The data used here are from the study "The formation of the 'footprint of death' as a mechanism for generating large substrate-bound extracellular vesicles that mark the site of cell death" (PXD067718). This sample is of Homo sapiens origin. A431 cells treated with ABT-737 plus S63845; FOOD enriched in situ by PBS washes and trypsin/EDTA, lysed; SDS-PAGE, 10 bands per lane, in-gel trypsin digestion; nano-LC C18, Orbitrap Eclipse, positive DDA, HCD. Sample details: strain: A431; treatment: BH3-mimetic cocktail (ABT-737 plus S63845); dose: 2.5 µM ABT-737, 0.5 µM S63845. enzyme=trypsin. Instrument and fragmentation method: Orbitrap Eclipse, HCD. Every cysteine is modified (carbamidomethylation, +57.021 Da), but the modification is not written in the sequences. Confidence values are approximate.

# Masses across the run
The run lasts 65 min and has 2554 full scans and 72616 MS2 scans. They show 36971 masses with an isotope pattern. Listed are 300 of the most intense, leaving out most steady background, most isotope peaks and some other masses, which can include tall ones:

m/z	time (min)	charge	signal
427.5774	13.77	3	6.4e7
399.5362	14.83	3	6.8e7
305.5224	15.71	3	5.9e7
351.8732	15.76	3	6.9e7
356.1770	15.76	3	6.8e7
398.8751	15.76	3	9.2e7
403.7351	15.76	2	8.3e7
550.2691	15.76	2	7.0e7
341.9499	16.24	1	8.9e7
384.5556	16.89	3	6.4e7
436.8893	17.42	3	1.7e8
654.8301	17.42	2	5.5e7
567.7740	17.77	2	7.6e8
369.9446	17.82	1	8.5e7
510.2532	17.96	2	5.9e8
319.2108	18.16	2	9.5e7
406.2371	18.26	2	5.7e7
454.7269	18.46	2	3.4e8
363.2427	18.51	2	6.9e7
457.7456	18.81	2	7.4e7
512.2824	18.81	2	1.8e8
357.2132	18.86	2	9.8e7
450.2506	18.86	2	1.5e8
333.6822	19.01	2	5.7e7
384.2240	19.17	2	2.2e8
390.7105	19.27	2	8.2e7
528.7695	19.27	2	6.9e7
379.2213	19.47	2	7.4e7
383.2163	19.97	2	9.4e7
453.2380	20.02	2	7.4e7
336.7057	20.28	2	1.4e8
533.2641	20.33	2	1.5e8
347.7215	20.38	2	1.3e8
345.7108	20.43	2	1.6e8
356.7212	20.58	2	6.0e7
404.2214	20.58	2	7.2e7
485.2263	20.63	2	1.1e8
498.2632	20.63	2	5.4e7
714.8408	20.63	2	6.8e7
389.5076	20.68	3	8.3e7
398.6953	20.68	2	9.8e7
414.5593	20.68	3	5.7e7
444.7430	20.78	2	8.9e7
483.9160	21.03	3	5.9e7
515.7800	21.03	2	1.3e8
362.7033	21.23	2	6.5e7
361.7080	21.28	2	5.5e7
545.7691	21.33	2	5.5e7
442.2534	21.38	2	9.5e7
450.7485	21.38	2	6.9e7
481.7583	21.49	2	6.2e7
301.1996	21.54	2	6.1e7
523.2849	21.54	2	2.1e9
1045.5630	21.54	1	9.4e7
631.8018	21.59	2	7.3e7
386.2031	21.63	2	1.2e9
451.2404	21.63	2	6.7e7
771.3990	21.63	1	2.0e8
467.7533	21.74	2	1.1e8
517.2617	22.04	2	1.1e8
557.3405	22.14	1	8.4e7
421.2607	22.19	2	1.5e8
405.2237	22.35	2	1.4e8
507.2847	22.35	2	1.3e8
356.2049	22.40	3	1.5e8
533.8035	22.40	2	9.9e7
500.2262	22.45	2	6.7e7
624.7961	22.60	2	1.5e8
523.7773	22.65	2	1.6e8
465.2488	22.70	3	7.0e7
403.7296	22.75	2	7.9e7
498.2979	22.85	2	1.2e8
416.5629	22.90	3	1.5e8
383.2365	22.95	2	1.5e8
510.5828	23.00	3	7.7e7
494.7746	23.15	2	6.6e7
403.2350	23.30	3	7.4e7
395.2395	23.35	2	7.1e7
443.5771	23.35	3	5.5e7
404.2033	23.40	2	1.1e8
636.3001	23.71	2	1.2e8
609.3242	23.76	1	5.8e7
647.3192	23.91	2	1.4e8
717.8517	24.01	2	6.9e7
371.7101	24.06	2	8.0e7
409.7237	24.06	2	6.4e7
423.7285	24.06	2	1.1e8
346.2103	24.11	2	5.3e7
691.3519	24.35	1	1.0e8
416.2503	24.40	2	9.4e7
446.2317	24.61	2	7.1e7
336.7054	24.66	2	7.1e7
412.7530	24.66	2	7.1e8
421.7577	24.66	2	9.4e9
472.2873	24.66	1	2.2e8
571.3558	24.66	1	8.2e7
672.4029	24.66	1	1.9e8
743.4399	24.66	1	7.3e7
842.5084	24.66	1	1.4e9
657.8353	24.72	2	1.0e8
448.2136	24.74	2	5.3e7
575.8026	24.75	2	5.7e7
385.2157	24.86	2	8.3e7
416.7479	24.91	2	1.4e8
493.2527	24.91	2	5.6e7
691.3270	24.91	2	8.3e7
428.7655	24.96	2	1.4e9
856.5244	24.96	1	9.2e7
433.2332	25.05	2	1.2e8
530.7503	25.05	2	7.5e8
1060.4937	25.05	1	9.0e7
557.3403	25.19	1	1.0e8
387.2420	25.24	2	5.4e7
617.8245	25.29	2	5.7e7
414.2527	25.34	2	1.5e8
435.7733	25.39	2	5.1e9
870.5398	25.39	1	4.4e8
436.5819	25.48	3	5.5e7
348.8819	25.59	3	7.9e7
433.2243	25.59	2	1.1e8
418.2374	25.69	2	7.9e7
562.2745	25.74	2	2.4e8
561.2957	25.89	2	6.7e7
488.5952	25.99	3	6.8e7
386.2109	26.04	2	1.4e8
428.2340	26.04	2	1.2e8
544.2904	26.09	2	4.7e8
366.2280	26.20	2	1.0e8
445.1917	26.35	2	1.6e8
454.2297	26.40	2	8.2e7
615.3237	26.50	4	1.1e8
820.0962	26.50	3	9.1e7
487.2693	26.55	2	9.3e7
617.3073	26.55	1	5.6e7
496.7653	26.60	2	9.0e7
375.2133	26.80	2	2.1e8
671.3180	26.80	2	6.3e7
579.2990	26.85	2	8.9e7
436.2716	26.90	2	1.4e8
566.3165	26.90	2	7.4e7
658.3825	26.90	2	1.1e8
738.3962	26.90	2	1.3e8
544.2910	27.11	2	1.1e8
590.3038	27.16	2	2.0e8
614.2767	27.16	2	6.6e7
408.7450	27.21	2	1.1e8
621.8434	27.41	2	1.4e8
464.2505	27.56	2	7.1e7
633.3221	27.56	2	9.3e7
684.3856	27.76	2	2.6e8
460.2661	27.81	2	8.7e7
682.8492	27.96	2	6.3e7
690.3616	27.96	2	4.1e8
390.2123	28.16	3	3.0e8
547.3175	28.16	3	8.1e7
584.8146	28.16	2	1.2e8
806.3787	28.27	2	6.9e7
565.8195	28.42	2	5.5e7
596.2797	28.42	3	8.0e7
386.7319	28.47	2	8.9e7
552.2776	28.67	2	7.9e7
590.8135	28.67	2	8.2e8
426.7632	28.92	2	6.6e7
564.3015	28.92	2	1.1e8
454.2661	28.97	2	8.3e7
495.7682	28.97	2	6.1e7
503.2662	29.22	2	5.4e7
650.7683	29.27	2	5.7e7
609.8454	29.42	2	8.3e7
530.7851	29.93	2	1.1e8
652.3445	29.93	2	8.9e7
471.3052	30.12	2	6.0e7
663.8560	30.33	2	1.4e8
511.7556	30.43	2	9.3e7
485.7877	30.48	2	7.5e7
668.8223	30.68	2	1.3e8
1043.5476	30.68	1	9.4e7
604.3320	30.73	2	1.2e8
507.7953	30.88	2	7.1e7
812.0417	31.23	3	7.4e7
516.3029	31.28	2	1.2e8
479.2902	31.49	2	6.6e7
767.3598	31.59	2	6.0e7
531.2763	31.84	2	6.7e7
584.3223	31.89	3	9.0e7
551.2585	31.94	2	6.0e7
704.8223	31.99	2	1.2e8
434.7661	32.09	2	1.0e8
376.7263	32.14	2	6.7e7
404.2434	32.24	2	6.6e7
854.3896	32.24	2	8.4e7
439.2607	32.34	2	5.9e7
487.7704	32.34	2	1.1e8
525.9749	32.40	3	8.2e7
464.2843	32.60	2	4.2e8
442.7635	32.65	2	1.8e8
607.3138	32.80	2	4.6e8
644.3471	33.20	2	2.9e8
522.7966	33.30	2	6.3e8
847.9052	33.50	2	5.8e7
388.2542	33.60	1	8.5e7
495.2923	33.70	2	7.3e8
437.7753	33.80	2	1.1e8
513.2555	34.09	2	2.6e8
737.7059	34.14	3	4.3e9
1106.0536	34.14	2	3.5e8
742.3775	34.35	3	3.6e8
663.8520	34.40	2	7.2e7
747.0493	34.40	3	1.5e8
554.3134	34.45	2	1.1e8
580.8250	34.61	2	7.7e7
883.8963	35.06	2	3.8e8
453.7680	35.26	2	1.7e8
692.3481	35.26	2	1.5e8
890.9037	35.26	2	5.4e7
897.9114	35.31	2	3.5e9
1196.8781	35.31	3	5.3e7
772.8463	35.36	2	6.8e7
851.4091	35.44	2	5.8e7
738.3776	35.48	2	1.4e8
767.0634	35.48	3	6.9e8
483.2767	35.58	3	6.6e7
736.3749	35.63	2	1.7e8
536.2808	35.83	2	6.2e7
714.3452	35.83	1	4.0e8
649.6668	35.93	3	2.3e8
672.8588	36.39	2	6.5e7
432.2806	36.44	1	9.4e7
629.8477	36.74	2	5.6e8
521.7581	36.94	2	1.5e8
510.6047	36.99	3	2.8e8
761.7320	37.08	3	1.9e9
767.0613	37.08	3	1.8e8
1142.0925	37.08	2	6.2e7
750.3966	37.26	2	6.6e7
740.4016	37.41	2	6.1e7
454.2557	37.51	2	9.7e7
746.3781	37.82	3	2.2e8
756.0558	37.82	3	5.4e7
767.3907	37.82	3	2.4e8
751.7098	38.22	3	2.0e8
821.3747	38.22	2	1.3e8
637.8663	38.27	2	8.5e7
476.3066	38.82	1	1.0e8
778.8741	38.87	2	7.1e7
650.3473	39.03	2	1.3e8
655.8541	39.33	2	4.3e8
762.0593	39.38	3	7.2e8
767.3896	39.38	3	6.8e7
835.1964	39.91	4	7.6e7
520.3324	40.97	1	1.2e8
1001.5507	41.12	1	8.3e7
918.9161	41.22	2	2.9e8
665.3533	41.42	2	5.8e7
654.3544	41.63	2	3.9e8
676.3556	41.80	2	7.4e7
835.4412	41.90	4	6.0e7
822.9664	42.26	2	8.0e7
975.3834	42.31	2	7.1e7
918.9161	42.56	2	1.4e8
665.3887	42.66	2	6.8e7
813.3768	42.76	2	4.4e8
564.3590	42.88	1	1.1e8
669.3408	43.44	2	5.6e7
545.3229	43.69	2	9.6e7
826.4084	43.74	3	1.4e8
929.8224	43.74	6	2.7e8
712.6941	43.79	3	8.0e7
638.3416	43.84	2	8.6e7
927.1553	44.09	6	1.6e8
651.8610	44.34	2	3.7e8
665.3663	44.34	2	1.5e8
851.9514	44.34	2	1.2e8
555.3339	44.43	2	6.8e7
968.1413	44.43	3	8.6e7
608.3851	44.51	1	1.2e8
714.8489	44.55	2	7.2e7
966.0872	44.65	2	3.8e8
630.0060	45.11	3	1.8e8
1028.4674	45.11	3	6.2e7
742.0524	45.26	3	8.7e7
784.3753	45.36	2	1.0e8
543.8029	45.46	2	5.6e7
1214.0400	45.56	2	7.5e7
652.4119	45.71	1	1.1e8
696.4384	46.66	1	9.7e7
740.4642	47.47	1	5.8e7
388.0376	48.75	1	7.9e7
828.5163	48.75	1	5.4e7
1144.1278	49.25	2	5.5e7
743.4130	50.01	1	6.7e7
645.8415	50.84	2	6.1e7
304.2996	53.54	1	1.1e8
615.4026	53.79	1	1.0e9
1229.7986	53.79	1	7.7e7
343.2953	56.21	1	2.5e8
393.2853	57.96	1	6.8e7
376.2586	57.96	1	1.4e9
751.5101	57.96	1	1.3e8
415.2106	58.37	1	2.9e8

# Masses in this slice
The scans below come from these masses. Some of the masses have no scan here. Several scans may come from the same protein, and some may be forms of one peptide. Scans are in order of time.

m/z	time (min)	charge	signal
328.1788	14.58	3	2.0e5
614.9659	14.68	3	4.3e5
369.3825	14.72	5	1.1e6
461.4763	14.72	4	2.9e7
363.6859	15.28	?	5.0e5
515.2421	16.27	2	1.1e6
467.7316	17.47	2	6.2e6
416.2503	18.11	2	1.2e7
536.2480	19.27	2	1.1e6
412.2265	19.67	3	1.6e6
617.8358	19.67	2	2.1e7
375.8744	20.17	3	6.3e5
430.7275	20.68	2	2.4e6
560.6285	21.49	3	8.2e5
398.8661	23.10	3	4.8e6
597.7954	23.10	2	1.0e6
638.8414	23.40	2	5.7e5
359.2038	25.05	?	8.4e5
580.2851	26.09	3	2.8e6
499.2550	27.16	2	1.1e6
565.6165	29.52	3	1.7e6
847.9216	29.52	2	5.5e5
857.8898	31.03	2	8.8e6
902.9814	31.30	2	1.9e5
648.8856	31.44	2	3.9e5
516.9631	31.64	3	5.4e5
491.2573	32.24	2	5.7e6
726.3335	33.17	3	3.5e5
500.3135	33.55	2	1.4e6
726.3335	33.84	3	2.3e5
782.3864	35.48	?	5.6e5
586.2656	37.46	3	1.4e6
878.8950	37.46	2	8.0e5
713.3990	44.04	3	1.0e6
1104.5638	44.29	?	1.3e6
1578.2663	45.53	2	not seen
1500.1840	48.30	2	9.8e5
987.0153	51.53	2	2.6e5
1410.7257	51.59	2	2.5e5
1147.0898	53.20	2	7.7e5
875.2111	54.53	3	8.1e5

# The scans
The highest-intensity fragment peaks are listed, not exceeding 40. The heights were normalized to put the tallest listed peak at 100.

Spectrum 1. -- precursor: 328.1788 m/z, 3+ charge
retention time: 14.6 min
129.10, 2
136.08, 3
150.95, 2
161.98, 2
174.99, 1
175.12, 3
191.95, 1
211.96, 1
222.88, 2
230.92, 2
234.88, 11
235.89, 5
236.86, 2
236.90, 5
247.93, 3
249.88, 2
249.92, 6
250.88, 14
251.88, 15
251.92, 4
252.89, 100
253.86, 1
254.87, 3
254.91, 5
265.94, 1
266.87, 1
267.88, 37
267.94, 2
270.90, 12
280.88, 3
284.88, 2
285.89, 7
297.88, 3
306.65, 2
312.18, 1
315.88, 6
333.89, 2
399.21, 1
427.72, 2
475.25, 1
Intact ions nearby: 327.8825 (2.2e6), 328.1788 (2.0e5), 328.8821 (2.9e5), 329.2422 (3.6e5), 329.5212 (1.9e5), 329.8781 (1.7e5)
Call: KLEHYHR (confidence 90%)
Protein: Transmembrane and coiled-coil domains protein 1 (TMCC1, O94876)
Peak annotations: 175.12 = y1 | 312.18 = y2 | 306.65 = y4++ | 427.72 = y6++ | 136.08 = immonium Y

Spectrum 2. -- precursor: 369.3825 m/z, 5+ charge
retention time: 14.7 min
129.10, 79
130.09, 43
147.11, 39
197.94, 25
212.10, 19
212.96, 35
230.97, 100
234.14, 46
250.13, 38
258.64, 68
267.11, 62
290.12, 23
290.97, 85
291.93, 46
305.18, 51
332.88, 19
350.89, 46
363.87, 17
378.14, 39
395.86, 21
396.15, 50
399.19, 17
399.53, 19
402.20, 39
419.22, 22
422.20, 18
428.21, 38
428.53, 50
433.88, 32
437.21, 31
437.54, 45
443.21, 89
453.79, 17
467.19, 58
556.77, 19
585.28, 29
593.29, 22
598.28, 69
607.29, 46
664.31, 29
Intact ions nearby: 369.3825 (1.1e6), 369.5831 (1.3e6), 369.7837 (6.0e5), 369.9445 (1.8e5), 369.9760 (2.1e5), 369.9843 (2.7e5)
Call: HEEAPGHRPTTNPNASK (confidence 99%)
Protein: Cysteine and glycine-rich protein 1 (CSRP1, P21291)
Peak annotations: 147.11 = y1 | 234.14 = y2 | 305.18 = y3 | 419.22 = y4 | 258.64 = y5++ | 267.11 = b2 | 396.15 = b3 | 467.19 = b4 | 556.77 = b10++ | 607.29 = b11++ | 664.31 = b12++ | 443.21 = b12+++ | 129.10 = y1-H2O | 130.09 = y1-NH3 | 402.20 = y4-NH3 | 250.13 = y5-NH3++ | 378.14 = b3-H2O | 598.28 = b11-H2O++ | 212.10 = int(NP)

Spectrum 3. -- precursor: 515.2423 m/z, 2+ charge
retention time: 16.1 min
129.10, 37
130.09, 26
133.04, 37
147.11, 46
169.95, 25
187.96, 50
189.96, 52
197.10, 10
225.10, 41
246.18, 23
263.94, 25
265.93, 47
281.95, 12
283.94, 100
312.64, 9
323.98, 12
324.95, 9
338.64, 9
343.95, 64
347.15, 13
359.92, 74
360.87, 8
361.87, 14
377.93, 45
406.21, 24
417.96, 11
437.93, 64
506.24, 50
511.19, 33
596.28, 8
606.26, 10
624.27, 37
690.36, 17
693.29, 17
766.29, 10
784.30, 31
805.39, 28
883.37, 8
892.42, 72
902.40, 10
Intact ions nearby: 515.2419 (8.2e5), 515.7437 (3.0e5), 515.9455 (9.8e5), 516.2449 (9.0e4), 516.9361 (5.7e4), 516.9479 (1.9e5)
Call: HSDGNLCVK (confidence 99%)
Protein: Signal recognition particle 9 kDa protein (SRP9, P49458)
Peak annotations: 147.11 = y1 | 246.18 = y2 | 406.21 = y3 | 690.36 = y6 | 805.39 = y7 | 892.42 = y8 | 225.10 = b2 | 511.19 = b5 | 624.27 = b6 | 312.64 = b6++ | 784.30 = b7 | 883.37 = b8 | 129.10 = y1-H2O | 130.09 = y1-NH3 | 606.26 = b6-H2O | 766.29 = b7-H2O | 197.10 = a2 | 596.28 = a6 | 506.24 = precursor-H2O++ | 133.04 = immonium C(cam)

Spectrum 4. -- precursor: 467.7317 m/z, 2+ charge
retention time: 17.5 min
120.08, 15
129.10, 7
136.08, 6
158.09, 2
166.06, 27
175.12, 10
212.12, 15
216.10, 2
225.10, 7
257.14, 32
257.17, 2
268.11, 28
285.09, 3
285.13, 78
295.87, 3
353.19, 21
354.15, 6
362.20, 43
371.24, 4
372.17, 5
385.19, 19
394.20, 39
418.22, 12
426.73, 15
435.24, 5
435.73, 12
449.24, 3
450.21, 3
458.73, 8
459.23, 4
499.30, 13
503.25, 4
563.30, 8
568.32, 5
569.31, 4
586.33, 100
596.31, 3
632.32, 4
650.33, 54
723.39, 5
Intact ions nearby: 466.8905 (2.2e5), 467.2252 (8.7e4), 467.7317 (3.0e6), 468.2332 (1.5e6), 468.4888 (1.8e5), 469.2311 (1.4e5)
Call: FHSQLM[Oxidation]R (confidence 99%)
Protein: Signal recognition particle 9 kDa protein (SRP9, P49458)
Peak annotations: 175.12 = y1 | 563.30 = y4 | 650.33 = y5 | 394.20 = y6++ | 285.13 = b2 | 372.17 = b3 | 158.09 = y1-NH3 | 371.24 = y3-CH4SO | 418.22 = y3-NH3 | 499.30 = y4-CH4SO | 586.33 = y5-CH4SO | 632.32 = y5-H2O | 723.39 = y6-CH4SO | 362.20 = y6-CH4SO++ | 385.19 = y6-H2O++ | 354.15 = b3-H2O | 257.14 = a2 | 435.73 = precursor-CH4SO++ | 458.73 = precursor-H2O++ | 216.10 = int(SQ) | 225.10 = int(HS) | 120.08 = immonium F

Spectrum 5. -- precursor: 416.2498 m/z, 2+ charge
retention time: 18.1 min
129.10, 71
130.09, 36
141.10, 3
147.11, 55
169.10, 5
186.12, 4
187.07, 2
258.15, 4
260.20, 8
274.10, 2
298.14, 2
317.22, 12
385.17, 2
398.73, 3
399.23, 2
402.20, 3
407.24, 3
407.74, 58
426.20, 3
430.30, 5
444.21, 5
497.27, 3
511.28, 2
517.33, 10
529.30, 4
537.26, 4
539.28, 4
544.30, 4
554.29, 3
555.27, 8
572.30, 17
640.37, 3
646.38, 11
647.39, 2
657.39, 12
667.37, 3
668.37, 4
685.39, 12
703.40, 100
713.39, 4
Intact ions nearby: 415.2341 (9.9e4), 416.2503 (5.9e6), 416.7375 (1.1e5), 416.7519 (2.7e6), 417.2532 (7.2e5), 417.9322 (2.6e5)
Call: KGESLGIK (confidence 99%)
Protein: Cysteine and glycine-rich protein 1 (CSRP1, P21291)
Peak annotations: 147.11 = y1 | 260.20 = y2 | 317.22 = y3 | 430.30 = y4 | 517.33 = y5 | 646.38 = y6 | 703.40 = y7 | 186.12 = b2 | 402.20 = b4 | 258.15 = b5++ | 572.30 = b6 | 685.39 = b7 | 129.10 = y1-H2O | 130.09 = y1-NH3 | 169.10 = b2-NH3 | 298.14 = b3-NH3 | 385.17 = b4-NH3 | 497.27 = b5-H2O | 554.29 = b6-H2O | 555.27 = b6-NH3 | 667.37 = b7-H2O | 668.37 = b7-NH3 | 657.39 = a7 | 407.24 = precursor-H2O++ | 407.74 = precursor-NH3++ | 187.07 = int(GE) | 274.10 = int(GES)

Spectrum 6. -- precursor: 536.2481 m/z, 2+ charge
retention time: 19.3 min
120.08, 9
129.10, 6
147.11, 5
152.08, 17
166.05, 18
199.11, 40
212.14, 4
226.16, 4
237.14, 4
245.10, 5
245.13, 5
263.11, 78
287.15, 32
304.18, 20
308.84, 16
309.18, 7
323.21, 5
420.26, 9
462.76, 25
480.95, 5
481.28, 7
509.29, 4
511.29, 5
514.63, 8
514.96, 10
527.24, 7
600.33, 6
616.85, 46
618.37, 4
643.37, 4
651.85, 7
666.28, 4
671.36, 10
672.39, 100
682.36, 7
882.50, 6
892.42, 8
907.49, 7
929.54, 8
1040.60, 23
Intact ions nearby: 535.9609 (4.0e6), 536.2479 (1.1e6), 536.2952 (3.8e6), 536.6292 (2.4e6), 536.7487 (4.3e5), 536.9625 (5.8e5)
Call: [Acetyl]-HSDGNLCVK (confidence 40%)
Protein: Signal recognition particle 9 kDa protein (SRP9, P49458), if the peptide is right
Peak annotations: 147.11 = y1 | 892.42 = y8 | 666.28 = b6 | 129.10 = y1-H2O | 152.08 = a1 | 527.24 = precursor-H2O++

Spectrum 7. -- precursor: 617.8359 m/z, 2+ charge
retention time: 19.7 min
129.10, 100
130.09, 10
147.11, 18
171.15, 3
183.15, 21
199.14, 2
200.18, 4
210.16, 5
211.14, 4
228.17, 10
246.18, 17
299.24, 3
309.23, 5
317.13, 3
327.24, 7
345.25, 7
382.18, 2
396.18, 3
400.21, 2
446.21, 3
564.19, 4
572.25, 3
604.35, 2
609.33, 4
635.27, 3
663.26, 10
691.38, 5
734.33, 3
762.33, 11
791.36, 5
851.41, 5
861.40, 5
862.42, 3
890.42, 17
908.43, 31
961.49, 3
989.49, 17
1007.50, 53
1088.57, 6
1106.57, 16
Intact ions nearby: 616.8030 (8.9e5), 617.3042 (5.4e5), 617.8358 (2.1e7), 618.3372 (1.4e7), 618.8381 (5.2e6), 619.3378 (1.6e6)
Call: KVVGCSCVVVK (confidence 99%)
Protein: Small ribosomal subunit protein eS12 (RPS12, P25398)
Peak annotations: 147.11 = y1 | 246.18 = y2 | 345.25 = y3 | 604.35 = y5 | 691.38 = y6 | 851.41 = y7 | 908.43 = y8 | 1007.50 = y9 | 1106.57 = y10 | 228.17 = b2 | 327.24 = b3 | 791.36 = b7 | 396.18 = b7++ | 890.42 = b8 | 989.49 = b9 | 1088.57 = b10 | 129.10 = y1-H2O | 130.09 = y1-NH3 | 446.21 = y8-NH3++ | 210.16 = b2-H2O | 211.14 = b2-NH3 | 309.23 = b3-H2O | 200.18 = a2 | 299.24 = a3 | 961.49 = a9 | 609.33 = precursor-NH3++ | 171.15 = int(VV-CO) | 199.14 = int(VV) | 317.13 = int(VGC)

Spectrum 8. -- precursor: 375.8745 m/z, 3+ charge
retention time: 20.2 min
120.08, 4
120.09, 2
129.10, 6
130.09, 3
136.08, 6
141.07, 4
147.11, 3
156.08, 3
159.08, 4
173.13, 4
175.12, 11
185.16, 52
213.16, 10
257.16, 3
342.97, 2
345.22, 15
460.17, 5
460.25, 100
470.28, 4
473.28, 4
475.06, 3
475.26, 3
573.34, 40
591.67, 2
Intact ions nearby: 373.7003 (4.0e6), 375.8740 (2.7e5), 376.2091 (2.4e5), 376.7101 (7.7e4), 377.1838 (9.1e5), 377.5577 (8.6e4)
Call: unassigned

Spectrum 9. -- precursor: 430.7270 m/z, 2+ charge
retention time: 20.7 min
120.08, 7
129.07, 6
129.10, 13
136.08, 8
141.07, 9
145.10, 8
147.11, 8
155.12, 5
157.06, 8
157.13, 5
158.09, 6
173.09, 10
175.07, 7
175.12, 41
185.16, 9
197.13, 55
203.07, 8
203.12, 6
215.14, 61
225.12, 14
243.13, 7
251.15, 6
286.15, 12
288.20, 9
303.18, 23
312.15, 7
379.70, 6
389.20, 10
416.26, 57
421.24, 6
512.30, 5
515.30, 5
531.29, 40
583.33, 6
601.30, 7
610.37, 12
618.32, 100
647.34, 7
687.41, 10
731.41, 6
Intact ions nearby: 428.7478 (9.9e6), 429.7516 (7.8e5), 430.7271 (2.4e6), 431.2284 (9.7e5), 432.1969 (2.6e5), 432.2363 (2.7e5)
Call: ELSDLQR (confidence 90%)
Protein: Ubiquitin-conjugating enzyme E2 D1 (UBE2D1, P51668) (or a close relative)
Peak annotations: 175.12 = y1 | 303.18 = y2 | 416.26 = y3 | 531.29 = y4 | 618.32 = y5 | 731.41 = y6 | 243.13 = b2 | 158.09 = y1-NH3 | 286.15 = y2-NH3 | 225.12 = b2-H2O | 312.15 = b3-H2O | 215.14 = a2 | 175.07 = int(SD-CO) | 203.07 = int(SD)

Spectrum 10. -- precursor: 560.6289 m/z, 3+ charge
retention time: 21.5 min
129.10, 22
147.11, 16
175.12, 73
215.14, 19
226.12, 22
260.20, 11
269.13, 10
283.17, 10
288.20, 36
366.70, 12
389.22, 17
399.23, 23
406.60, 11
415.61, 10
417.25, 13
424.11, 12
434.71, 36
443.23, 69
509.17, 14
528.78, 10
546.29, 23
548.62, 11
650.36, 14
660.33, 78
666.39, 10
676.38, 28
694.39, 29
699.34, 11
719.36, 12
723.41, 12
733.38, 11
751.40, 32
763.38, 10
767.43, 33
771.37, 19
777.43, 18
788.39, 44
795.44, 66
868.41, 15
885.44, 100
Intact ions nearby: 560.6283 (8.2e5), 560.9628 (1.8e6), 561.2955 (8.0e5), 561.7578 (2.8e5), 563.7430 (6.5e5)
Call: LERPPTTPQNEEIR (confidence 99%)
Protein: Mitochondrial fission factor (MFF, Q9GZY8)
Peak annotations: 175.12 = y1 | 288.20 = y2 | 417.25 = y3 | 546.29 = y4 | 660.33 = y5 | 788.39 = y6 | 885.44 = y7 | 443.23 = y7++ | 719.36 = y12++ | 399.23 = b3 | 694.39 = b6 | 795.44 = b7 | 771.37 = y6-NH3 | 868.41 = y7-NH3 | 434.71 = y7-NH3++ | 676.38 = b6-H2O | 777.43 = b7-H2O | 389.22 = b7-H2O++ | 215.14 = a2 | 226.12 = int(PQ)

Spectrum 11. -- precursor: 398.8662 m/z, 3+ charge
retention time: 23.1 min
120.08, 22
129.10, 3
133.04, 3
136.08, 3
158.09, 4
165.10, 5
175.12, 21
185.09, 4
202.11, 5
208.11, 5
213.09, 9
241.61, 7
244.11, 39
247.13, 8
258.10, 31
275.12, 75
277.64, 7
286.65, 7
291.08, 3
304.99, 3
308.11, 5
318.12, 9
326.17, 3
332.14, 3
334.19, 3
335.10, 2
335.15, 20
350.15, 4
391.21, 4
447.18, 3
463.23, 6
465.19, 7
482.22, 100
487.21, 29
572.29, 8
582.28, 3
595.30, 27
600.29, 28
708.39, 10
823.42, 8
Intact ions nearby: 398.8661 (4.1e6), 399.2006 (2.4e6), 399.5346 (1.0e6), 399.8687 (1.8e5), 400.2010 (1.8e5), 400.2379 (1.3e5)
Call: HHPDLIFCR (confidence 99%)
Protein: PHD finger-like domain-containing protein 5A (PHF5A, Q7RTV0)
Peak annotations: 175.12 = y1 | 335.15 = y2 | 482.22 = y3 | 241.61 = y3++ | 595.30 = y4 | 708.39 = y5 | 823.42 = y6 | 275.12 = b2 | 487.21 = b4 | 244.11 = b4++ | 600.29 = b5 | 158.09 = y1-NH3 | 318.12 = y2-NH3 | 465.19 = y3-NH3 | 582.28 = b5-H2O | 247.13 = a2 | 572.29 = a5 | 185.09 = int(PD-CO) | 213.09 = int(PD) | 308.11 = int(FC) | 326.17 = int(PDL) | 350.15 = int(HPD) | 463.23 = int(HPDL) | 120.08 = immonium F | 133.04 = immonium C(cam)

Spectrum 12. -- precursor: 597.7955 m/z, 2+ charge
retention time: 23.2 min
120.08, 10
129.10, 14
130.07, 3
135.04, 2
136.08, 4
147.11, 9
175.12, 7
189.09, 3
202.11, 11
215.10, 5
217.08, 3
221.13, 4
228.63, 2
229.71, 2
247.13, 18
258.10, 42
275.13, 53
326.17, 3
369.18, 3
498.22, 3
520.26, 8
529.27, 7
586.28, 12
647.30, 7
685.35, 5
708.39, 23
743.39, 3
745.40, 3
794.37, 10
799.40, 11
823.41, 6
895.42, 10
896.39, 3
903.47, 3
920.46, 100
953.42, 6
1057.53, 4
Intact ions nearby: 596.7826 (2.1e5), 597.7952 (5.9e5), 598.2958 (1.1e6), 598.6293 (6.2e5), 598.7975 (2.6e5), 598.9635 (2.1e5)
Same neutral mass as scan 11, in a different charge state and at about the same time. The peaks in common include scan 11's b2, y1, y5 and y6.
Call: HHPDLIFCR (confidence 99%)
Protein: PHD finger-like domain-containing protein 5A (PHF5A, Q7RTV0)
Peak annotations: 175.12 = y1 | 708.39 = y5 | 823.41 = y6 | 920.46 = y7 | 1057.53 = y8 | 529.27 = y8++ | 275.13 = b2 | 520.26 = y8-H2O++ | 247.13 = a2 | 326.17 = int(PDL) | 120.08 = immonium F

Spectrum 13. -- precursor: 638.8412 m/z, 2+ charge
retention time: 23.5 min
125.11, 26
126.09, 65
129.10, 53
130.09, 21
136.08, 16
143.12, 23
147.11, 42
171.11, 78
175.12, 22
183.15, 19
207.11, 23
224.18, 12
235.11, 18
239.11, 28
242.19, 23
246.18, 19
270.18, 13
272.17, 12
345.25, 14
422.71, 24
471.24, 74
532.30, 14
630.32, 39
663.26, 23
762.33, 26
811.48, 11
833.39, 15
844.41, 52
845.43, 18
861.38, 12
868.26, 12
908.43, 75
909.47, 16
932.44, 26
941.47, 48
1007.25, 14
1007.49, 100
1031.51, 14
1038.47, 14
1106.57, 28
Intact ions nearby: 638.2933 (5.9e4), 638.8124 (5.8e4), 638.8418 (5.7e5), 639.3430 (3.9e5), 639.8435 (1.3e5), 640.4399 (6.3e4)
Compared with scan 7, this peptide measures about 42.01 Da heavier. Shared peaks include scan 7's y1, y2, y3, y8, y9 and y10. Moved by the same mass: scan 7's b2 to 270.18, b8 to 932.44, b9 to 1031.51.
Call: [Acetyl]-KVVGCSCVVVK (confidence 90%)
Protein: Small ribosomal subunit protein eS12 (RPS12, P25398)
Peak annotations: 147.11 = y1 | 246.18 = y2 | 345.25 = y3 | 908.43 = y8 | 1007.49 = y9 | 1106.57 = y10 | 171.11 = b1 | 270.18 = b2 | 932.44 = b8 | 1031.51 = b9 | 129.10 = y1-H2O | 130.09 = y1-NH3 | 833.39 = y7-H2O | 143.12 = a1 | 242.19 = a2 | 630.32 = precursor-NH3++

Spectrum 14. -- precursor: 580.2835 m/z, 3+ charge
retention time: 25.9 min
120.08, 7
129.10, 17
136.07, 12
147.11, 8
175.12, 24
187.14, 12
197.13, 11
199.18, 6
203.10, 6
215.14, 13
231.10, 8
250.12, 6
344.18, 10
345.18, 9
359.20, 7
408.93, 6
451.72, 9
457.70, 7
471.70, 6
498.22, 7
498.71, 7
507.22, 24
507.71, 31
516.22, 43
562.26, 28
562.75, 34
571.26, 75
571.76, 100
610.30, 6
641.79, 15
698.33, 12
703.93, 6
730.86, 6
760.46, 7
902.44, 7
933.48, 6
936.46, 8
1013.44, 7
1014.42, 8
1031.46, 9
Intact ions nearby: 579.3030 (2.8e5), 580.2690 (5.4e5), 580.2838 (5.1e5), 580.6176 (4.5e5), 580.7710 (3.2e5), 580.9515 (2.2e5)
Call: LTELSMQDEELM[Oxidation]KR (confidence 65%); alternatively LTELSM[Oxidation]QDEELMKR (confidence 20%)
Too few site-determining ions to place the modification firmly.
Protein: Mitochondrial import inner membrane translocase subunit Tim10 (TIMM10, P62072)
Peak annotations, taking the likeliest candidate: 175.12 = y1 | 641.79 = y10++ | 698.33 = y11++ | 215.14 = b2 | 344.18 = b3 | 197.13 = b2-H2O | 187.14 = a2

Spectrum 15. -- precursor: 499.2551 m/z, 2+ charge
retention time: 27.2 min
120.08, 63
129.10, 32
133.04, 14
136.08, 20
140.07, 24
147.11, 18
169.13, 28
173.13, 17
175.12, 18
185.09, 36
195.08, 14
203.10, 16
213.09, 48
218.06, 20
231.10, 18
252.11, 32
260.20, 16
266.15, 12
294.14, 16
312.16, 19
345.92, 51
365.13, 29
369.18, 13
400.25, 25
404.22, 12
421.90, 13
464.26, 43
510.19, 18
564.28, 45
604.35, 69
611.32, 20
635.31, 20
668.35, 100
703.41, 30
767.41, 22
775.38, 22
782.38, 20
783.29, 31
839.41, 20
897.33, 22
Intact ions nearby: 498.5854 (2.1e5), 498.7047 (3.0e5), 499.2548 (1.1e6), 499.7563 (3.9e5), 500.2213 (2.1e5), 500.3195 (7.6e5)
Call: ETVGFGM[Oxidation]LK (confidence 99%)
Protein: Ragulator complex protein LAMTOR2 (LAMTOR2, Q9Y2Q5)
Peak annotations: 147.11 = y1 | 260.20 = y2 | 464.26 = y4 | 611.32 = y5 | 668.35 = y6 | 767.41 = y7 | 231.10 = b2 | 129.10 = y1-H2O | 400.25 = y4-CH4SO | 604.35 = y6-CH4SO | 213.09 = b2-H2O | 312.16 = b3-H2O | 369.18 = b4-H2O | 203.10 = a2 | 120.08 = immonium F

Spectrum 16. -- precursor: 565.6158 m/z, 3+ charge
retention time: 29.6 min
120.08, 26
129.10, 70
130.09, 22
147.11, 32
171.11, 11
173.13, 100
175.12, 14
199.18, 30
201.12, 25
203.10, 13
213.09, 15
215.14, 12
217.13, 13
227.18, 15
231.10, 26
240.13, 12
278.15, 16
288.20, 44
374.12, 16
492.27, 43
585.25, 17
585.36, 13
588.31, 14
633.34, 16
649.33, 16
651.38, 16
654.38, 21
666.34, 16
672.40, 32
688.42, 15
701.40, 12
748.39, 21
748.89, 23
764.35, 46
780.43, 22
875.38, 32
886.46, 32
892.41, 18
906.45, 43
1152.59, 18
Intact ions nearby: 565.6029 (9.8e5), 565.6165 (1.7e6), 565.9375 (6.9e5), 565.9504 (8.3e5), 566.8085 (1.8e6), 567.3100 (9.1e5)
Call: KLTELSMQDEELMK (confidence 99%)
Protein: Mitochondrial import inner membrane translocase subunit Tim10 (TIMM10, P62072)
Peak annotations: 147.11 = y1 | 278.15 = y2 | 649.33 = y5 | 764.35 = y6 | 892.41 = y7 | 585.36 = b5 | 672.40 = b6 | 129.10 = y1-H2O | 130.09 = y1-NH3 | 875.38 = y7-NH3 | 654.38 = b6-H2O | 374.12 = int(DEE)

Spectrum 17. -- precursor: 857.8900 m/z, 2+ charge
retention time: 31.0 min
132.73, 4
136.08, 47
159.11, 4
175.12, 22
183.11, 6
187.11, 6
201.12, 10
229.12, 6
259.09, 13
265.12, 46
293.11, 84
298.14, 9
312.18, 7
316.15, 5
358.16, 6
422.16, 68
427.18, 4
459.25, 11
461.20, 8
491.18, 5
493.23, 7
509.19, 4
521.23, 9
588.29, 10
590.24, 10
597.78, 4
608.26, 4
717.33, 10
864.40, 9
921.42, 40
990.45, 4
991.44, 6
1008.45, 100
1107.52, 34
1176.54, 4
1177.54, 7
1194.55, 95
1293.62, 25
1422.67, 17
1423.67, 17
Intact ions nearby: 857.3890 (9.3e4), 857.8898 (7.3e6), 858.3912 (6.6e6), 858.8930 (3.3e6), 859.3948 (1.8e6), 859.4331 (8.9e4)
Call: YEEVSVSGFEEFHR (confidence 99%)
Protein: Thioredoxin domain-containing protein 17 (TXNDC17, Q9BRA2)
Peak annotations: 175.12 = y1 | 312.18 = y2 | 459.25 = y3 | 588.29 = y4 | 717.33 = y5 | 864.40 = y6 | 921.42 = y7 | 1008.45 = y8 | 1107.52 = y9 | 1194.55 = y10 | 597.78 = y10++ | 1293.62 = y11 | 1422.67 = y12 | 293.11 = b2 | 422.16 = b3 | 521.23 = b4 | 608.26 = b5 | 990.45 = y8-H2O | 991.44 = y8-NH3 | 1176.54 = y10-H2O | 590.24 = b5-H2O | 265.12 = a2 | 493.23 = a4 | 159.11 = int(VS-CO) | 187.11 = int(VS) | 201.12 = int(EV-CO) | 229.12 = int(EV) | 259.09 = int(EE) | 298.14 = int(EVS-H2O) | 316.15 = int(EVS) | 358.16 = int(EEV) | 136.08 = immonium Y | 1423.67 = y12 M+1

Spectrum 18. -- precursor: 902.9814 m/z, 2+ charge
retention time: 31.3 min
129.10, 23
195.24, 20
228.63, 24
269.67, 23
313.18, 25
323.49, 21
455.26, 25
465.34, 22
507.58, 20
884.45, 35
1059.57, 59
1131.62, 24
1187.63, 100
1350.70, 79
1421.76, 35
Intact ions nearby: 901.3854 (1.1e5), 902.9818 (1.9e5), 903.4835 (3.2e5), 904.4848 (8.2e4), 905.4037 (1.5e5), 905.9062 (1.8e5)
Call: ALQAAYGASAPSVTSAALR (confidence 90%)
Protein: Aflatoxin B1 aldehyde reductase member 2 (AKR7A2, O43488)
Peak annotations: 1059.57 = y11 | 1187.63 = y13 | 1350.70 = y14 | 1421.76 = y15 | 313.18 = b3 | 455.26 = b5

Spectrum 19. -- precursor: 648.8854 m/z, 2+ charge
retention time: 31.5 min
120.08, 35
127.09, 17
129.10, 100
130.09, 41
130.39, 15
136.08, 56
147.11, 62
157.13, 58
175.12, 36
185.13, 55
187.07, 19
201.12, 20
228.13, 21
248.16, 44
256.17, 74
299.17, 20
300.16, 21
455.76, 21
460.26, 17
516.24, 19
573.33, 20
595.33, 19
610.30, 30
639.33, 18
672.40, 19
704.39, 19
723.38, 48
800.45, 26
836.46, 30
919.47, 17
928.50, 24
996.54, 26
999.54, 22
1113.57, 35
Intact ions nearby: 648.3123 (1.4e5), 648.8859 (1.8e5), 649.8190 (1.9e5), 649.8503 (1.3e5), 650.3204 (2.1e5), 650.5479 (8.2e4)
Call: LAAIQQVLNAQK (confidence 99%)
Protein: VPS10 domain-containing receptor SorCS2 (SORCS2, Q96PQ0)
Peak annotations: 147.11 = y1 | 460.26 = y4 | 573.33 = y5 | 672.40 = y6 | 800.45 = y7 | 928.50 = y8 | 185.13 = b2 | 256.17 = b3 | 129.10 = y1-H2O | 130.09 = y1-NH3 | 157.13 = a2 | 299.17 = int(LNA)

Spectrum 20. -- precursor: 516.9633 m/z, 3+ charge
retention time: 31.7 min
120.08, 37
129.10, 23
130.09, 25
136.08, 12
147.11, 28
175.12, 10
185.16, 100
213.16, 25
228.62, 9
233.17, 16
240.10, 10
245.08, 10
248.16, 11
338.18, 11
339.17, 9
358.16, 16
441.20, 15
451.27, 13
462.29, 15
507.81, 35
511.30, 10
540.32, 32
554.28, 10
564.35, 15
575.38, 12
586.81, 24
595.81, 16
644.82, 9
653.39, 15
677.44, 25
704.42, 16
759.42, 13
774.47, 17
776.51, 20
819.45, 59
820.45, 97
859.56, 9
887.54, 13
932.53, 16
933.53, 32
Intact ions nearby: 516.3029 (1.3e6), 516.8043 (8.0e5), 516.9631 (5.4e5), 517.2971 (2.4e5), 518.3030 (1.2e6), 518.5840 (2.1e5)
Call: [Acetyl]-RLIDLHSPSEIVK (confidence 30%)
Protein: Small ribosomal subunit protein uS10 (RPS20, P60866), if the peptide is right
Peak annotations: 147.11 = y1 | 759.42 = y7 | 540.32 = b4 | 653.39 = b5 | 595.81 = b10++ | 129.10 = y1-H2O | 130.09 = y1-NH3 | 554.28 = y10-NH3++ | 586.81 = b10-H2O++

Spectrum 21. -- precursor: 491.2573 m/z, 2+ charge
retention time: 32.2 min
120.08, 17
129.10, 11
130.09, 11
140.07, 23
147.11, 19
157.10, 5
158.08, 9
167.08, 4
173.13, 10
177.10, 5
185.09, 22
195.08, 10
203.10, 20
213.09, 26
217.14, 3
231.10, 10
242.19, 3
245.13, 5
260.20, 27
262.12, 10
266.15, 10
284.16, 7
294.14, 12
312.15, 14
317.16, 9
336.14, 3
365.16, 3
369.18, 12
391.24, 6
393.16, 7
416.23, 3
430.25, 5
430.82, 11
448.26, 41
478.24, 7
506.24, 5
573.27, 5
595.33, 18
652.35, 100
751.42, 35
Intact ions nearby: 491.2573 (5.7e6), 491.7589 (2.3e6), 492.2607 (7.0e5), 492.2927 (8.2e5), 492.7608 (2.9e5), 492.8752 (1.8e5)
Relative to scan 15, the neutral mass is about 16.00 Da lighter. Shared peaks include scan 15's b2, y1 and y2. Moved by the same mass: that scan's y4 to 448.26, y5 to 595.33, y6 to 652.35, y7 to 751.42.
Call: ETVGFGMLK (confidence 99%)
Protein: Ragulator complex protein LAMTOR2 (LAMTOR2, Q9Y2Q5)
Peak annotations: 147.11 = y1 | 260.20 = y2 | 391.24 = y3 | 448.26 = y4 | 595.33 = y5 | 652.35 = y6 | 751.42 = y7 | 231.10 = b2 | 129.10 = y1-H2O | 130.09 = y1-NH3 | 242.19 = y2-H2O | 430.25 = y4-H2O | 213.09 = b2-H2O | 312.15 = b3-H2O | 369.18 = b4-H2O | 573.27 = b6-H2O | 203.10 = a2 | 157.10 = int(VG) | 217.14 = int(ML-CO) | 245.13 = int(ML) | 262.12 = int(GFG) | 336.14 = int(FGM) | 393.16 = int(GFGM) | 120.08 = immonium F

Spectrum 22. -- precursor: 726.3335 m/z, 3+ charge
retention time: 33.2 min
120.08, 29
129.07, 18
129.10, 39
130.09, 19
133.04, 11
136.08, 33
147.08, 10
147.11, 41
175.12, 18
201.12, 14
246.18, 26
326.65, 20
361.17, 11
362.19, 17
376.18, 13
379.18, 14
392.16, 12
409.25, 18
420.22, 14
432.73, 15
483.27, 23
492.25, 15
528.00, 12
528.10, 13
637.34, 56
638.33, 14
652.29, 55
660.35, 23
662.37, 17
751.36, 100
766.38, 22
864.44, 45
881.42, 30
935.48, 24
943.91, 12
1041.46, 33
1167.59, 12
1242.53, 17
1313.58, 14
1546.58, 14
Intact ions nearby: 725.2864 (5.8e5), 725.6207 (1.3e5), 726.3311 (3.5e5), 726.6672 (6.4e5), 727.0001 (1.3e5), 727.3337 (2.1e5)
Call: [Acetyl]-QAHLCVLASNCDEPMYVK (confidence 90%)
Protein: Small ribosomal subunit protein eS12 (RPS12, P25398)
Peak annotations: 147.11 = y1 | 246.18 = y2 | 409.25 = y3 | 637.34 = y5 | 766.38 = y6 | 881.42 = y7 | 1041.46 = y8 | 1242.53 = y10 | 379.18 = b3 | 492.25 = b4 | 652.29 = b5 | 326.65 = b5++ | 751.36 = b6 | 376.18 = b6++ | 864.44 = b7 | 432.73 = b7++ | 935.48 = b8 | 129.10 = y1-H2O | 130.09 = y1-NH3 | 361.17 = b3-H2O | 133.04 = immonium C(cam) | 136.08 = immonium Y

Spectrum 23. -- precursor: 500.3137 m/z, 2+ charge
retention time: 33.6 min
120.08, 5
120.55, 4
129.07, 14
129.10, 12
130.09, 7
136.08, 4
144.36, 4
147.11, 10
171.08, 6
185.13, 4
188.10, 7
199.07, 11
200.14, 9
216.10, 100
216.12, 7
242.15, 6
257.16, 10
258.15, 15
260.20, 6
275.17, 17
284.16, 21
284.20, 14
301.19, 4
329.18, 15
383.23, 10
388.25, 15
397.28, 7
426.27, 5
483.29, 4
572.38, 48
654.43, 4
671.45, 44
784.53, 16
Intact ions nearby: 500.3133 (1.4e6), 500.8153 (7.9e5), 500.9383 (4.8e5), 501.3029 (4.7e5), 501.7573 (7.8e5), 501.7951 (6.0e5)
Call: TNIVALLQK (confidence 99%)
Protein: ATPase MORC2 (MORC2, Q9Y6X9)
Peak annotations: 147.11 = y1 | 275.17 = y2 | 388.25 = y3 | 572.38 = y5 | 671.45 = y6 | 784.53 = y7 | 216.10 = b2 | 329.18 = b3 | 129.10 = y1-H2O | 130.09 = y1-NH3 | 257.16 = y2-H2O | 258.15 = y2-NH3 | 199.07 = b2-NH3 | 188.10 = a2 | 301.19 = a3 | 185.13 = int(AL) | 242.15 = int(LQ) | 284.20 = int(IVA) | 397.28 = int(IVAL) | 426.27 = int(ALLQ)

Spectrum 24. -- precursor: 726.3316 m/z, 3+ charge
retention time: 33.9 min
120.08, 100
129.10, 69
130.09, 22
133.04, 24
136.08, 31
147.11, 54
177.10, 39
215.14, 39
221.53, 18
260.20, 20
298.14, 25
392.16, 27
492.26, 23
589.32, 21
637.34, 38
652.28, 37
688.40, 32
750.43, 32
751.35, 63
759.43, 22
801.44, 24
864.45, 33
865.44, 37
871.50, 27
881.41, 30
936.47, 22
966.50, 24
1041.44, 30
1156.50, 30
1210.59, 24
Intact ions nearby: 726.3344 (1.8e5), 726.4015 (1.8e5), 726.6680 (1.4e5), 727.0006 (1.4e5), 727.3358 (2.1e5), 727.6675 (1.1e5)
Call: [Acetyl]-QAHLCVLASNCDEPMYVK (confidence 35%)
Protein: Small ribosomal subunit protein eS12 (RPS12, P25398), if the peptide is right
Peak annotations: 147.11 = y1 | 637.34 = y5 | 881.41 = y7 | 1041.44 = y8 | 492.26 = b4 | 652.28 = b5 | 751.35 = b6 | 864.45 = b7 | 129.10 = y1-H2O | 130.09 = y1-NH3 | 133.04 = immonium C(cam) | 136.08 = immonium Y

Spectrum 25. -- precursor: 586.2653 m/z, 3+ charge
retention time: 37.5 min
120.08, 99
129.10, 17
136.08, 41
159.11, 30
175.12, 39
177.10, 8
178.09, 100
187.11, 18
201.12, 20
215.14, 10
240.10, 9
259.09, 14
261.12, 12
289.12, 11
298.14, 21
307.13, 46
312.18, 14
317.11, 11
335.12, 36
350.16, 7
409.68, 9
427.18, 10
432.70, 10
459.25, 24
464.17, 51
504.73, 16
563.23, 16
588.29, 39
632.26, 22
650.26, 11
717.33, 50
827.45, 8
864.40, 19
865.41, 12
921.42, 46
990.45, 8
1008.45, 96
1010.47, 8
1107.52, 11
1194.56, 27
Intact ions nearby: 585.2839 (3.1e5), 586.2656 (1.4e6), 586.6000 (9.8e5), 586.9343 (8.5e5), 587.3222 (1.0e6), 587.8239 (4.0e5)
Compared with scan 17, the neutral mass is about 42.01 Da heavier. Recurring here: scan 17's y3, y4, y5, y6, y7, y8, y9 and y10. Shifted by that mass: scan 17's b2 to 335.12, b3 to 464.17, b4 to 563.23, b5 to 650.26.
Call: [Acetyl]-YEEVSVSGFEEFHR (confidence 90%)
Protein: Thioredoxin domain-containing protein 17 (TXNDC17, Q9BRA2)
Peak annotations: 175.12 = y1 | 312.18 = y2 | 459.25 = y3 | 588.29 = y4 | 717.33 = y5 | 864.40 = y6 | 432.70 = y6++ | 921.42 = y7 | 1008.45 = y8 | 504.73 = y8++ | 1107.52 = y9 | 1194.56 = y10 | 335.12 = b2 | 464.17 = b3 | 563.23 = b4 | 650.26 = b5 | 350.16 = y5-H2O++ | 990.45 = y8-H2O | 317.11 = b2-H2O | 632.26 = b5-H2O | 178.09 = a1 | 307.13 = a2 | 159.11 = int(VS-CO) | 187.11 = int(VS) | 259.09 = int(EE) | 120.08 = immonium F | 136.08 = immonium Y

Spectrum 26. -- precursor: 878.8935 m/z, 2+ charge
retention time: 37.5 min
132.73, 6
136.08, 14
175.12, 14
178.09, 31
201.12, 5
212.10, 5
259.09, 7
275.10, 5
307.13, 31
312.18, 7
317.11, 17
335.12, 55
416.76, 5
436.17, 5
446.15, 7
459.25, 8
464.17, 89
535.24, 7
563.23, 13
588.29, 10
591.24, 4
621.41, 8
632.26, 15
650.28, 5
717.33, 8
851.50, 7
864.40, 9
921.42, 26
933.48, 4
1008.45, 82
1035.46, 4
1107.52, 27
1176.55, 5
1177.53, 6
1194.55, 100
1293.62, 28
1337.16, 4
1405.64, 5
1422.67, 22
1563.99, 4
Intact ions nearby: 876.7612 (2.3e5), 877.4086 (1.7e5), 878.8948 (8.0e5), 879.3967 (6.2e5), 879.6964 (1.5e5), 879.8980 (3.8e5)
Same neutral mass as scan 25, in a different charge state and at about the same time. The peaks in common include that scan's y3, y4, y5, y6, y7, y8, y9 and y10.
Call: [Acetyl]-YEEVSVSGFEEFHR (confidence 85%)
Protein: Thioredoxin domain-containing protein 17 (TXNDC17, Q9BRA2)
Peak annotations: 175.12 = y1 | 312.18 = y2 | 459.25 = y3 | 588.29 = y4 | 717.33 = y5 | 864.40 = y6 | 921.42 = y7 | 1008.45 = y8 | 1107.52 = y9 | 1194.55 = y10 | 1293.62 = y11 | 1422.67 = y12 | 335.12 = b2 | 464.17 = b3 | 563.23 = b4 | 1176.55 = y10-H2O | 1177.53 = y10-NH3 | 1405.64 = y12-NH3 | 317.11 = b2-H2O | 446.15 = b3-H2O | 632.26 = b5-H2O | 178.09 = a1 | 307.13 = a2 | 436.17 = a3 | 535.24 = a4 | 259.09 = int(EE) | 136.08 = immonium Y

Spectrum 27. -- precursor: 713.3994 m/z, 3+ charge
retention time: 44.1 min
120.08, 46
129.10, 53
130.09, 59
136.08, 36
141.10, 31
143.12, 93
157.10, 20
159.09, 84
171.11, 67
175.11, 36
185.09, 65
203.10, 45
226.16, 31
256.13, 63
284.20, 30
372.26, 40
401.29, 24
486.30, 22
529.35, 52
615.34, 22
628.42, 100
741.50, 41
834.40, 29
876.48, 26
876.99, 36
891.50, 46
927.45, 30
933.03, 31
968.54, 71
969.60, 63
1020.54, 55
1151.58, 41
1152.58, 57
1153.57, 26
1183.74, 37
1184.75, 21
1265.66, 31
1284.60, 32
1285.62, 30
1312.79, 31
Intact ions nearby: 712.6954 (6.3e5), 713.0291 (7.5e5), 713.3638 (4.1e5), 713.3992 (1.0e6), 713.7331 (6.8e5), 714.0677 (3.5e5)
Call: TTALSTNHETIDLLVQILR (confidence 99%)
Protein: ATPase MORC2 (MORC2, Q9Y6X9)
Peak annotations: 401.29 = y3 | 529.35 = y4 | 628.42 = y5 | 741.50 = y6 | 969.60 = y8 | 1183.74 = y10 | 1312.79 = y11 | 876.48 = y15++ | 933.03 = y16++ | 968.54 = y17++ | 203.10 = b2 | 1284.60 = b12 | 185.09 = b2-H2O | 256.13 = b3-H2O | 1151.58 = b11-H2O | 175.11 = a2 | 1152.58 = b11-H2O M+1

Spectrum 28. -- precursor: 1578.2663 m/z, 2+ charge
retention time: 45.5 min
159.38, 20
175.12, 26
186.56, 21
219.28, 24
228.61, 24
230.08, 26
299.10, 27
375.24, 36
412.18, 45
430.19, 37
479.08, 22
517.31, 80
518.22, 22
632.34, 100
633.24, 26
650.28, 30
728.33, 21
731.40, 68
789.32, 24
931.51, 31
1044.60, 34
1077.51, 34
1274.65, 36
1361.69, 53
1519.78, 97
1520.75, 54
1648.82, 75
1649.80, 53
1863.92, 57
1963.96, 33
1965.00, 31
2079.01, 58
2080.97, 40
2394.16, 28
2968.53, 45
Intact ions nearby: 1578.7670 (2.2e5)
Call: NDSLYGISNIDTTIEGTSDDLTVVDAASLR (confidence 99%)
Protein: a variant or close relative of Mitochondrial fission factor (MFF, Q9GZY8)
Peak annotations: 175.12 = y1 | 375.24 = y3 | 517.31 = y5 | 632.34 = y6 | 731.40 = y7 | 931.51 = y9 | 1044.60 = y10 | 1274.65 = y12 | 1361.69 = y13 | 1519.78 = y15 | 1648.82 = y16 | 1963.96 = y19 | 2079.01 = y20 | 230.08 = b2 | 430.19 = b4 | 650.28 = b6 | 1077.51 = b10 | 299.10 = b3-H2O | 412.18 = b4-H2O | 633.24 = b6-NH3

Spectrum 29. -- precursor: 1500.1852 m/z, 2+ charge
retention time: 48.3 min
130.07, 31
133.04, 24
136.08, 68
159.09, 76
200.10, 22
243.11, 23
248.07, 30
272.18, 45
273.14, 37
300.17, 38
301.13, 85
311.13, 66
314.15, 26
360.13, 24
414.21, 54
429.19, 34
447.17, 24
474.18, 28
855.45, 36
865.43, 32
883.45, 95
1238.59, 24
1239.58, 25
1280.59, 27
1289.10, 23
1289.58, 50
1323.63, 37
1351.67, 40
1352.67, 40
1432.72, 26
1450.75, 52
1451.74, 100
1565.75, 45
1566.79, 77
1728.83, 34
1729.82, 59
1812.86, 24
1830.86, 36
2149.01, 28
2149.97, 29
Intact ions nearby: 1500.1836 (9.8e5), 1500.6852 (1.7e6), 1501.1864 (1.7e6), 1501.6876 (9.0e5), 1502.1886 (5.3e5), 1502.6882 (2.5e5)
Call: EIGLWFHPEELVDYTSCAQNWIYE (confidence 90%)
Protein: Nucleoside diphosphate kinase A (NME1, P15531)
Peak annotations: 311.13 = y2 | 883.45 = b7 | 1238.59 = b10 | 1351.67 = b11 | 1450.75 = b12 | 1728.83 = b14 | 865.43 = b7-H2O | 1432.72 = b12-H2O | 855.45 = a7 | 314.15 = int(AQN) | 360.13 = int(CAQ) | 414.21 = int(NWI) | 429.19 = int(QNW) | 447.17 = int(SCAQ) | 474.18 = int(CAQN) | 133.04 = immonium C(cam) | 136.08 = immonium Y | 159.09 = immonium W | 1352.67 = b11 M+1 | 1729.82 = b14 M+1

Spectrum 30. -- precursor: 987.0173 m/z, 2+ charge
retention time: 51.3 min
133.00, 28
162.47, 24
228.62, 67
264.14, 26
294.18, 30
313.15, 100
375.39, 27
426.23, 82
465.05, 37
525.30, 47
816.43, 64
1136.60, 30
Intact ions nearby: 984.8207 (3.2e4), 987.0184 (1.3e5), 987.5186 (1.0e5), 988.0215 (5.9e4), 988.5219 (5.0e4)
Call: [Acetyl]-AQALVQYLEEPLTQVAAS (confidence 40%)
Protein: Ragulator complex protein LAMTOR2 (LAMTOR2, Q9Y2Q5), if the peptide is right
Peak annotations: 313.15 = b3 | 426.23 = b4 | 525.30 = b5 | 816.43 = b7

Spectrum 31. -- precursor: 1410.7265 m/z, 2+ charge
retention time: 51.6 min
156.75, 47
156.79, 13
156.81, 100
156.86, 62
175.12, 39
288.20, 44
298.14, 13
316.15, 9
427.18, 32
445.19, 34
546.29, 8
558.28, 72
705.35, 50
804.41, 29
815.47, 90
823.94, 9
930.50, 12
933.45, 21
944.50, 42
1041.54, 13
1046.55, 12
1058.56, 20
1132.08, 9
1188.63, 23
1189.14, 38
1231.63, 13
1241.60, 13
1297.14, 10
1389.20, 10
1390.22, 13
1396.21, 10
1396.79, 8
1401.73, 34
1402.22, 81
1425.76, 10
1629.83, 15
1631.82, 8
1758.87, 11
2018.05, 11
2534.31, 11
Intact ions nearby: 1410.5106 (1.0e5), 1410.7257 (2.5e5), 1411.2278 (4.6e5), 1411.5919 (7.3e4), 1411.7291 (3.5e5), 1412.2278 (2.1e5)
Call: [Acetyl]-SVSEIFVELQGFLAAEQDIREEIR (confidence 99%)
Protein: Translin (TSN, Q15631)
Peak annotations: 175.12 = y1 | 288.20 = y2 | 546.29 = y4 | 815.47 = y6 | 930.50 = y7 | 1058.56 = y8 | 823.94 = y14++ | 944.50 = y16++ | 1132.08 = y19++ | 1188.63 = y20++ | 316.15 = b3 | 445.19 = b4 | 558.28 = b5 | 705.35 = b6 | 804.41 = b7 | 933.45 = b8 | 1046.55 = b9 | 1231.63 = b11 | 1041.54 = y8-NH3 | 1241.60 = y10-NH3 | 1425.76 = y12-NH3 | 1629.83 = y14-NH3 | 298.14 = b3-H2O | 427.18 = b4-H2O | 1401.73 = precursor-H2O++ | 1402.22 = precursor-NH3++

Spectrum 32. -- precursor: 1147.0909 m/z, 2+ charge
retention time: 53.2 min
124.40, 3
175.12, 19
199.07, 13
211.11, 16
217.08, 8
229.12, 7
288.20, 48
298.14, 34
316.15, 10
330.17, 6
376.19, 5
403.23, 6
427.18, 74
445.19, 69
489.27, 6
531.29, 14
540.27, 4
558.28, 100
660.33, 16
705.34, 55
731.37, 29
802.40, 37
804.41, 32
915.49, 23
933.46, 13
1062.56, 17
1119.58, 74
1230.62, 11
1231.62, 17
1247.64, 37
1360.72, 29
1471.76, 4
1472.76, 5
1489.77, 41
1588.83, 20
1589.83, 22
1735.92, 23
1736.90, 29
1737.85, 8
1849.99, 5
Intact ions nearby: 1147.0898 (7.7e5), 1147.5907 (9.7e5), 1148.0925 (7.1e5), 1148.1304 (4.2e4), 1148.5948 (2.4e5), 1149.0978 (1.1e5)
Against scan 31, the neutral mass is about 527.27 Da lighter. Shared peaks include that scan's b4, b5, b6, b7, b8, b11, y1 and y2. Shifted by that mass: scan 31's y7 to 403.23 (y3 here), y8 to 531.29 (y4 here).
Call: [Acetyl]-SVSEIFVELQGFLAAEQDIR (confidence 99%)
Protein: Translin (TSN, Q15631)
Peak annotations: 175.12 = y1 | 288.20 = y2 | 403.23 = y3 | 531.29 = y4 | 660.33 = y5 | 731.37 = y6 | 802.40 = y7 | 915.49 = y8 | 1062.56 = y9 | 1119.58 = y10 | 1247.64 = y11 | 1360.72 = y12 | 1489.77 = y13 | 1588.83 = y14 | 229.12 = b2 | 316.15 = b3 | 445.19 = b4 | 558.28 = b5 | 705.34 = b6 | 804.41 = b7 | 933.46 = b8 | 1231.62 = b11 | 1230.62 = y11-NH3 | 1471.76 = y13-H2O | 211.11 = b2-H2O | 298.14 = b3-H2O | 427.18 = b4-H2O | 540.27 = b5-H2O | 199.07 = int(SE-H2O) | 217.08 = int(SE) | 330.17 = int(SEI) | 376.19 = int(FVE) | 489.27 = int(EIFV) | 1472.76 = y13-H2O M+1 | 1589.83 = y14 M+1

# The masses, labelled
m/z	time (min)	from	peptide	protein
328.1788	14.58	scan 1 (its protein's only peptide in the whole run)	KLEHYHR	TMCC1 (rests on one peptide)
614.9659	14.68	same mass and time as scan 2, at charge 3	HEEAPGHRPTTNPNASK	CSRP1
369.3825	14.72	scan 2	HEEAPGHRPTTNPNASK	CSRP1
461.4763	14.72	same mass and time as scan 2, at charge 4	HEEAPGHRPTTNPNASK	CSRP1
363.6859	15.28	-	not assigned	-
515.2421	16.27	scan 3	HSDGNLCVK	SRP9
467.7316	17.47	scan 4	FHSQLM[Oxidation]R	SRP9
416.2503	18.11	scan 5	KGESLGIK	CSRP1
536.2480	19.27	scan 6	[Acetyl]-HSDGNLCVK (only a guess)	SRP9, if the peptide is right
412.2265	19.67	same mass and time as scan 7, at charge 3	KVVGCSCVVVK	RPS12
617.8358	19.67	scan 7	KVVGCSCVVVK	RPS12
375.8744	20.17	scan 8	not assigned	-
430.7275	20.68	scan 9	ELSDLQR	UBE2D1 (or a close relative)
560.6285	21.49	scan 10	LERPPTTPQNEEIR	MFF
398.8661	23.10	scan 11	HHPDLIFCR	PHF5A
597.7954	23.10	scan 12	HHPDLIFCR	PHF5A
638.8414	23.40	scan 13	[Acetyl]-KVVGCSCVVVK	RPS12
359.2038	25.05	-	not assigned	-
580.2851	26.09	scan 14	LTELSMQDEELM[Oxidation]KR (site uncertain)	TIMM10
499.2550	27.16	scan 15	ETVGFGM[Oxidation]LK	LAMTOR2
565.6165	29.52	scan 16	KLTELSMQDEELMK	TIMM10
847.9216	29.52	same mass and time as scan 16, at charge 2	KLTELSMQDEELMK	TIMM10
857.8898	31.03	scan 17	YEEVSVSGFEEFHR	TXNDC17
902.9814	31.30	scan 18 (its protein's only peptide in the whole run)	ALQAAYGASAPSVTSAALR	AKR7A2 (rests on one peptide)
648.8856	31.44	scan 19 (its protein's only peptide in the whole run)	LAAIQQVLNAQK	SORCS2 (rests on one peptide)
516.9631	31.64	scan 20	[Acetyl]-RLIDLHSPSEIVK (only a guess)	RPS20, if the peptide is right
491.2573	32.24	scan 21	ETVGFGMLK	LAMTOR2
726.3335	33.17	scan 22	[Acetyl]-QAHLCVLASNCDEPMYVK	RPS12
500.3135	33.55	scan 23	TNIVALLQK	MORC2
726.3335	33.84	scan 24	[Acetyl]-QAHLCVLASNCDEPMYVK (only a guess)	RPS12, if the peptide is right
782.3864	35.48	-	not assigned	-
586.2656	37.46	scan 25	[Acetyl]-YEEVSVSGFEEFHR	TXNDC17
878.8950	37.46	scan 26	[Acetyl]-YEEVSVSGFEEFHR	TXNDC17
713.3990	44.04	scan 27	TTALSTNHETIDLLVQILR	MORC2
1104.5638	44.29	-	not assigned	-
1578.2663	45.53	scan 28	NDSLYGISNIDTTIEGTSDDLTVVDAASLR	a variant or close relative of MFF
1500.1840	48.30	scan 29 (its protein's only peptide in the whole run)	EIGLWFHPEELVDYTSCAQNWIYE	NME1 (rests on one peptide)
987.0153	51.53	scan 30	[Acetyl]-AQALVQYLEEPLTQVAAS (only a guess)	LAMTOR2, if the peptide is right
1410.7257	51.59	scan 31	[Acetyl]-SVSEIFVELQGFLAAEQDIREEIR	TSN
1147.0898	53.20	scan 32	[Acetyl]-SVSEIFVELQGFLAAEQDIR	TSN
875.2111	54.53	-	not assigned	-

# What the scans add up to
- Scans 2 and 5: 2 peptides of Cysteine and glycine-rich protein 1 (CSRP1, P21291). These scans cover residues 84-108 of its 193 residues.
- Scans 3 and 4: 2 peptides of Signal recognition particle 9 kDa protein (SRP9, P49458). These scans cover residues 33-41 and 65-71 of its 86 residues. Scan 6 may belong here too.
- Scans 7, 13 and 22: 2 peptides of Small ribosomal subunit protein eS12 (RPS12, P25398). These scans cover residues 46-63 and 102-112 of its 132 residues. Scan 24 may belong here too.
- Scans 10 and 28: 2 peptides of Mitochondrial fission factor (MFF, Q9GZY8) or of its close relatives.
- Scans 14 and 16: 2 peptides of Mitochondrial import inner membrane translocase subunit Tim10 (TIMM10, P62072). These scans cover residues 68-82 of its 90 residues.
- Scans 23 and 27: 2 peptides of ATPase MORC2 (MORC2, Q9Y6X9). These scans cover residues 898-916 and 999-1007 of its 1032 residues.
- Scans 31 and 32: 2 peptides of Translin (TSN, Q15631). These scans cover residues 2-25 of its 228 residues.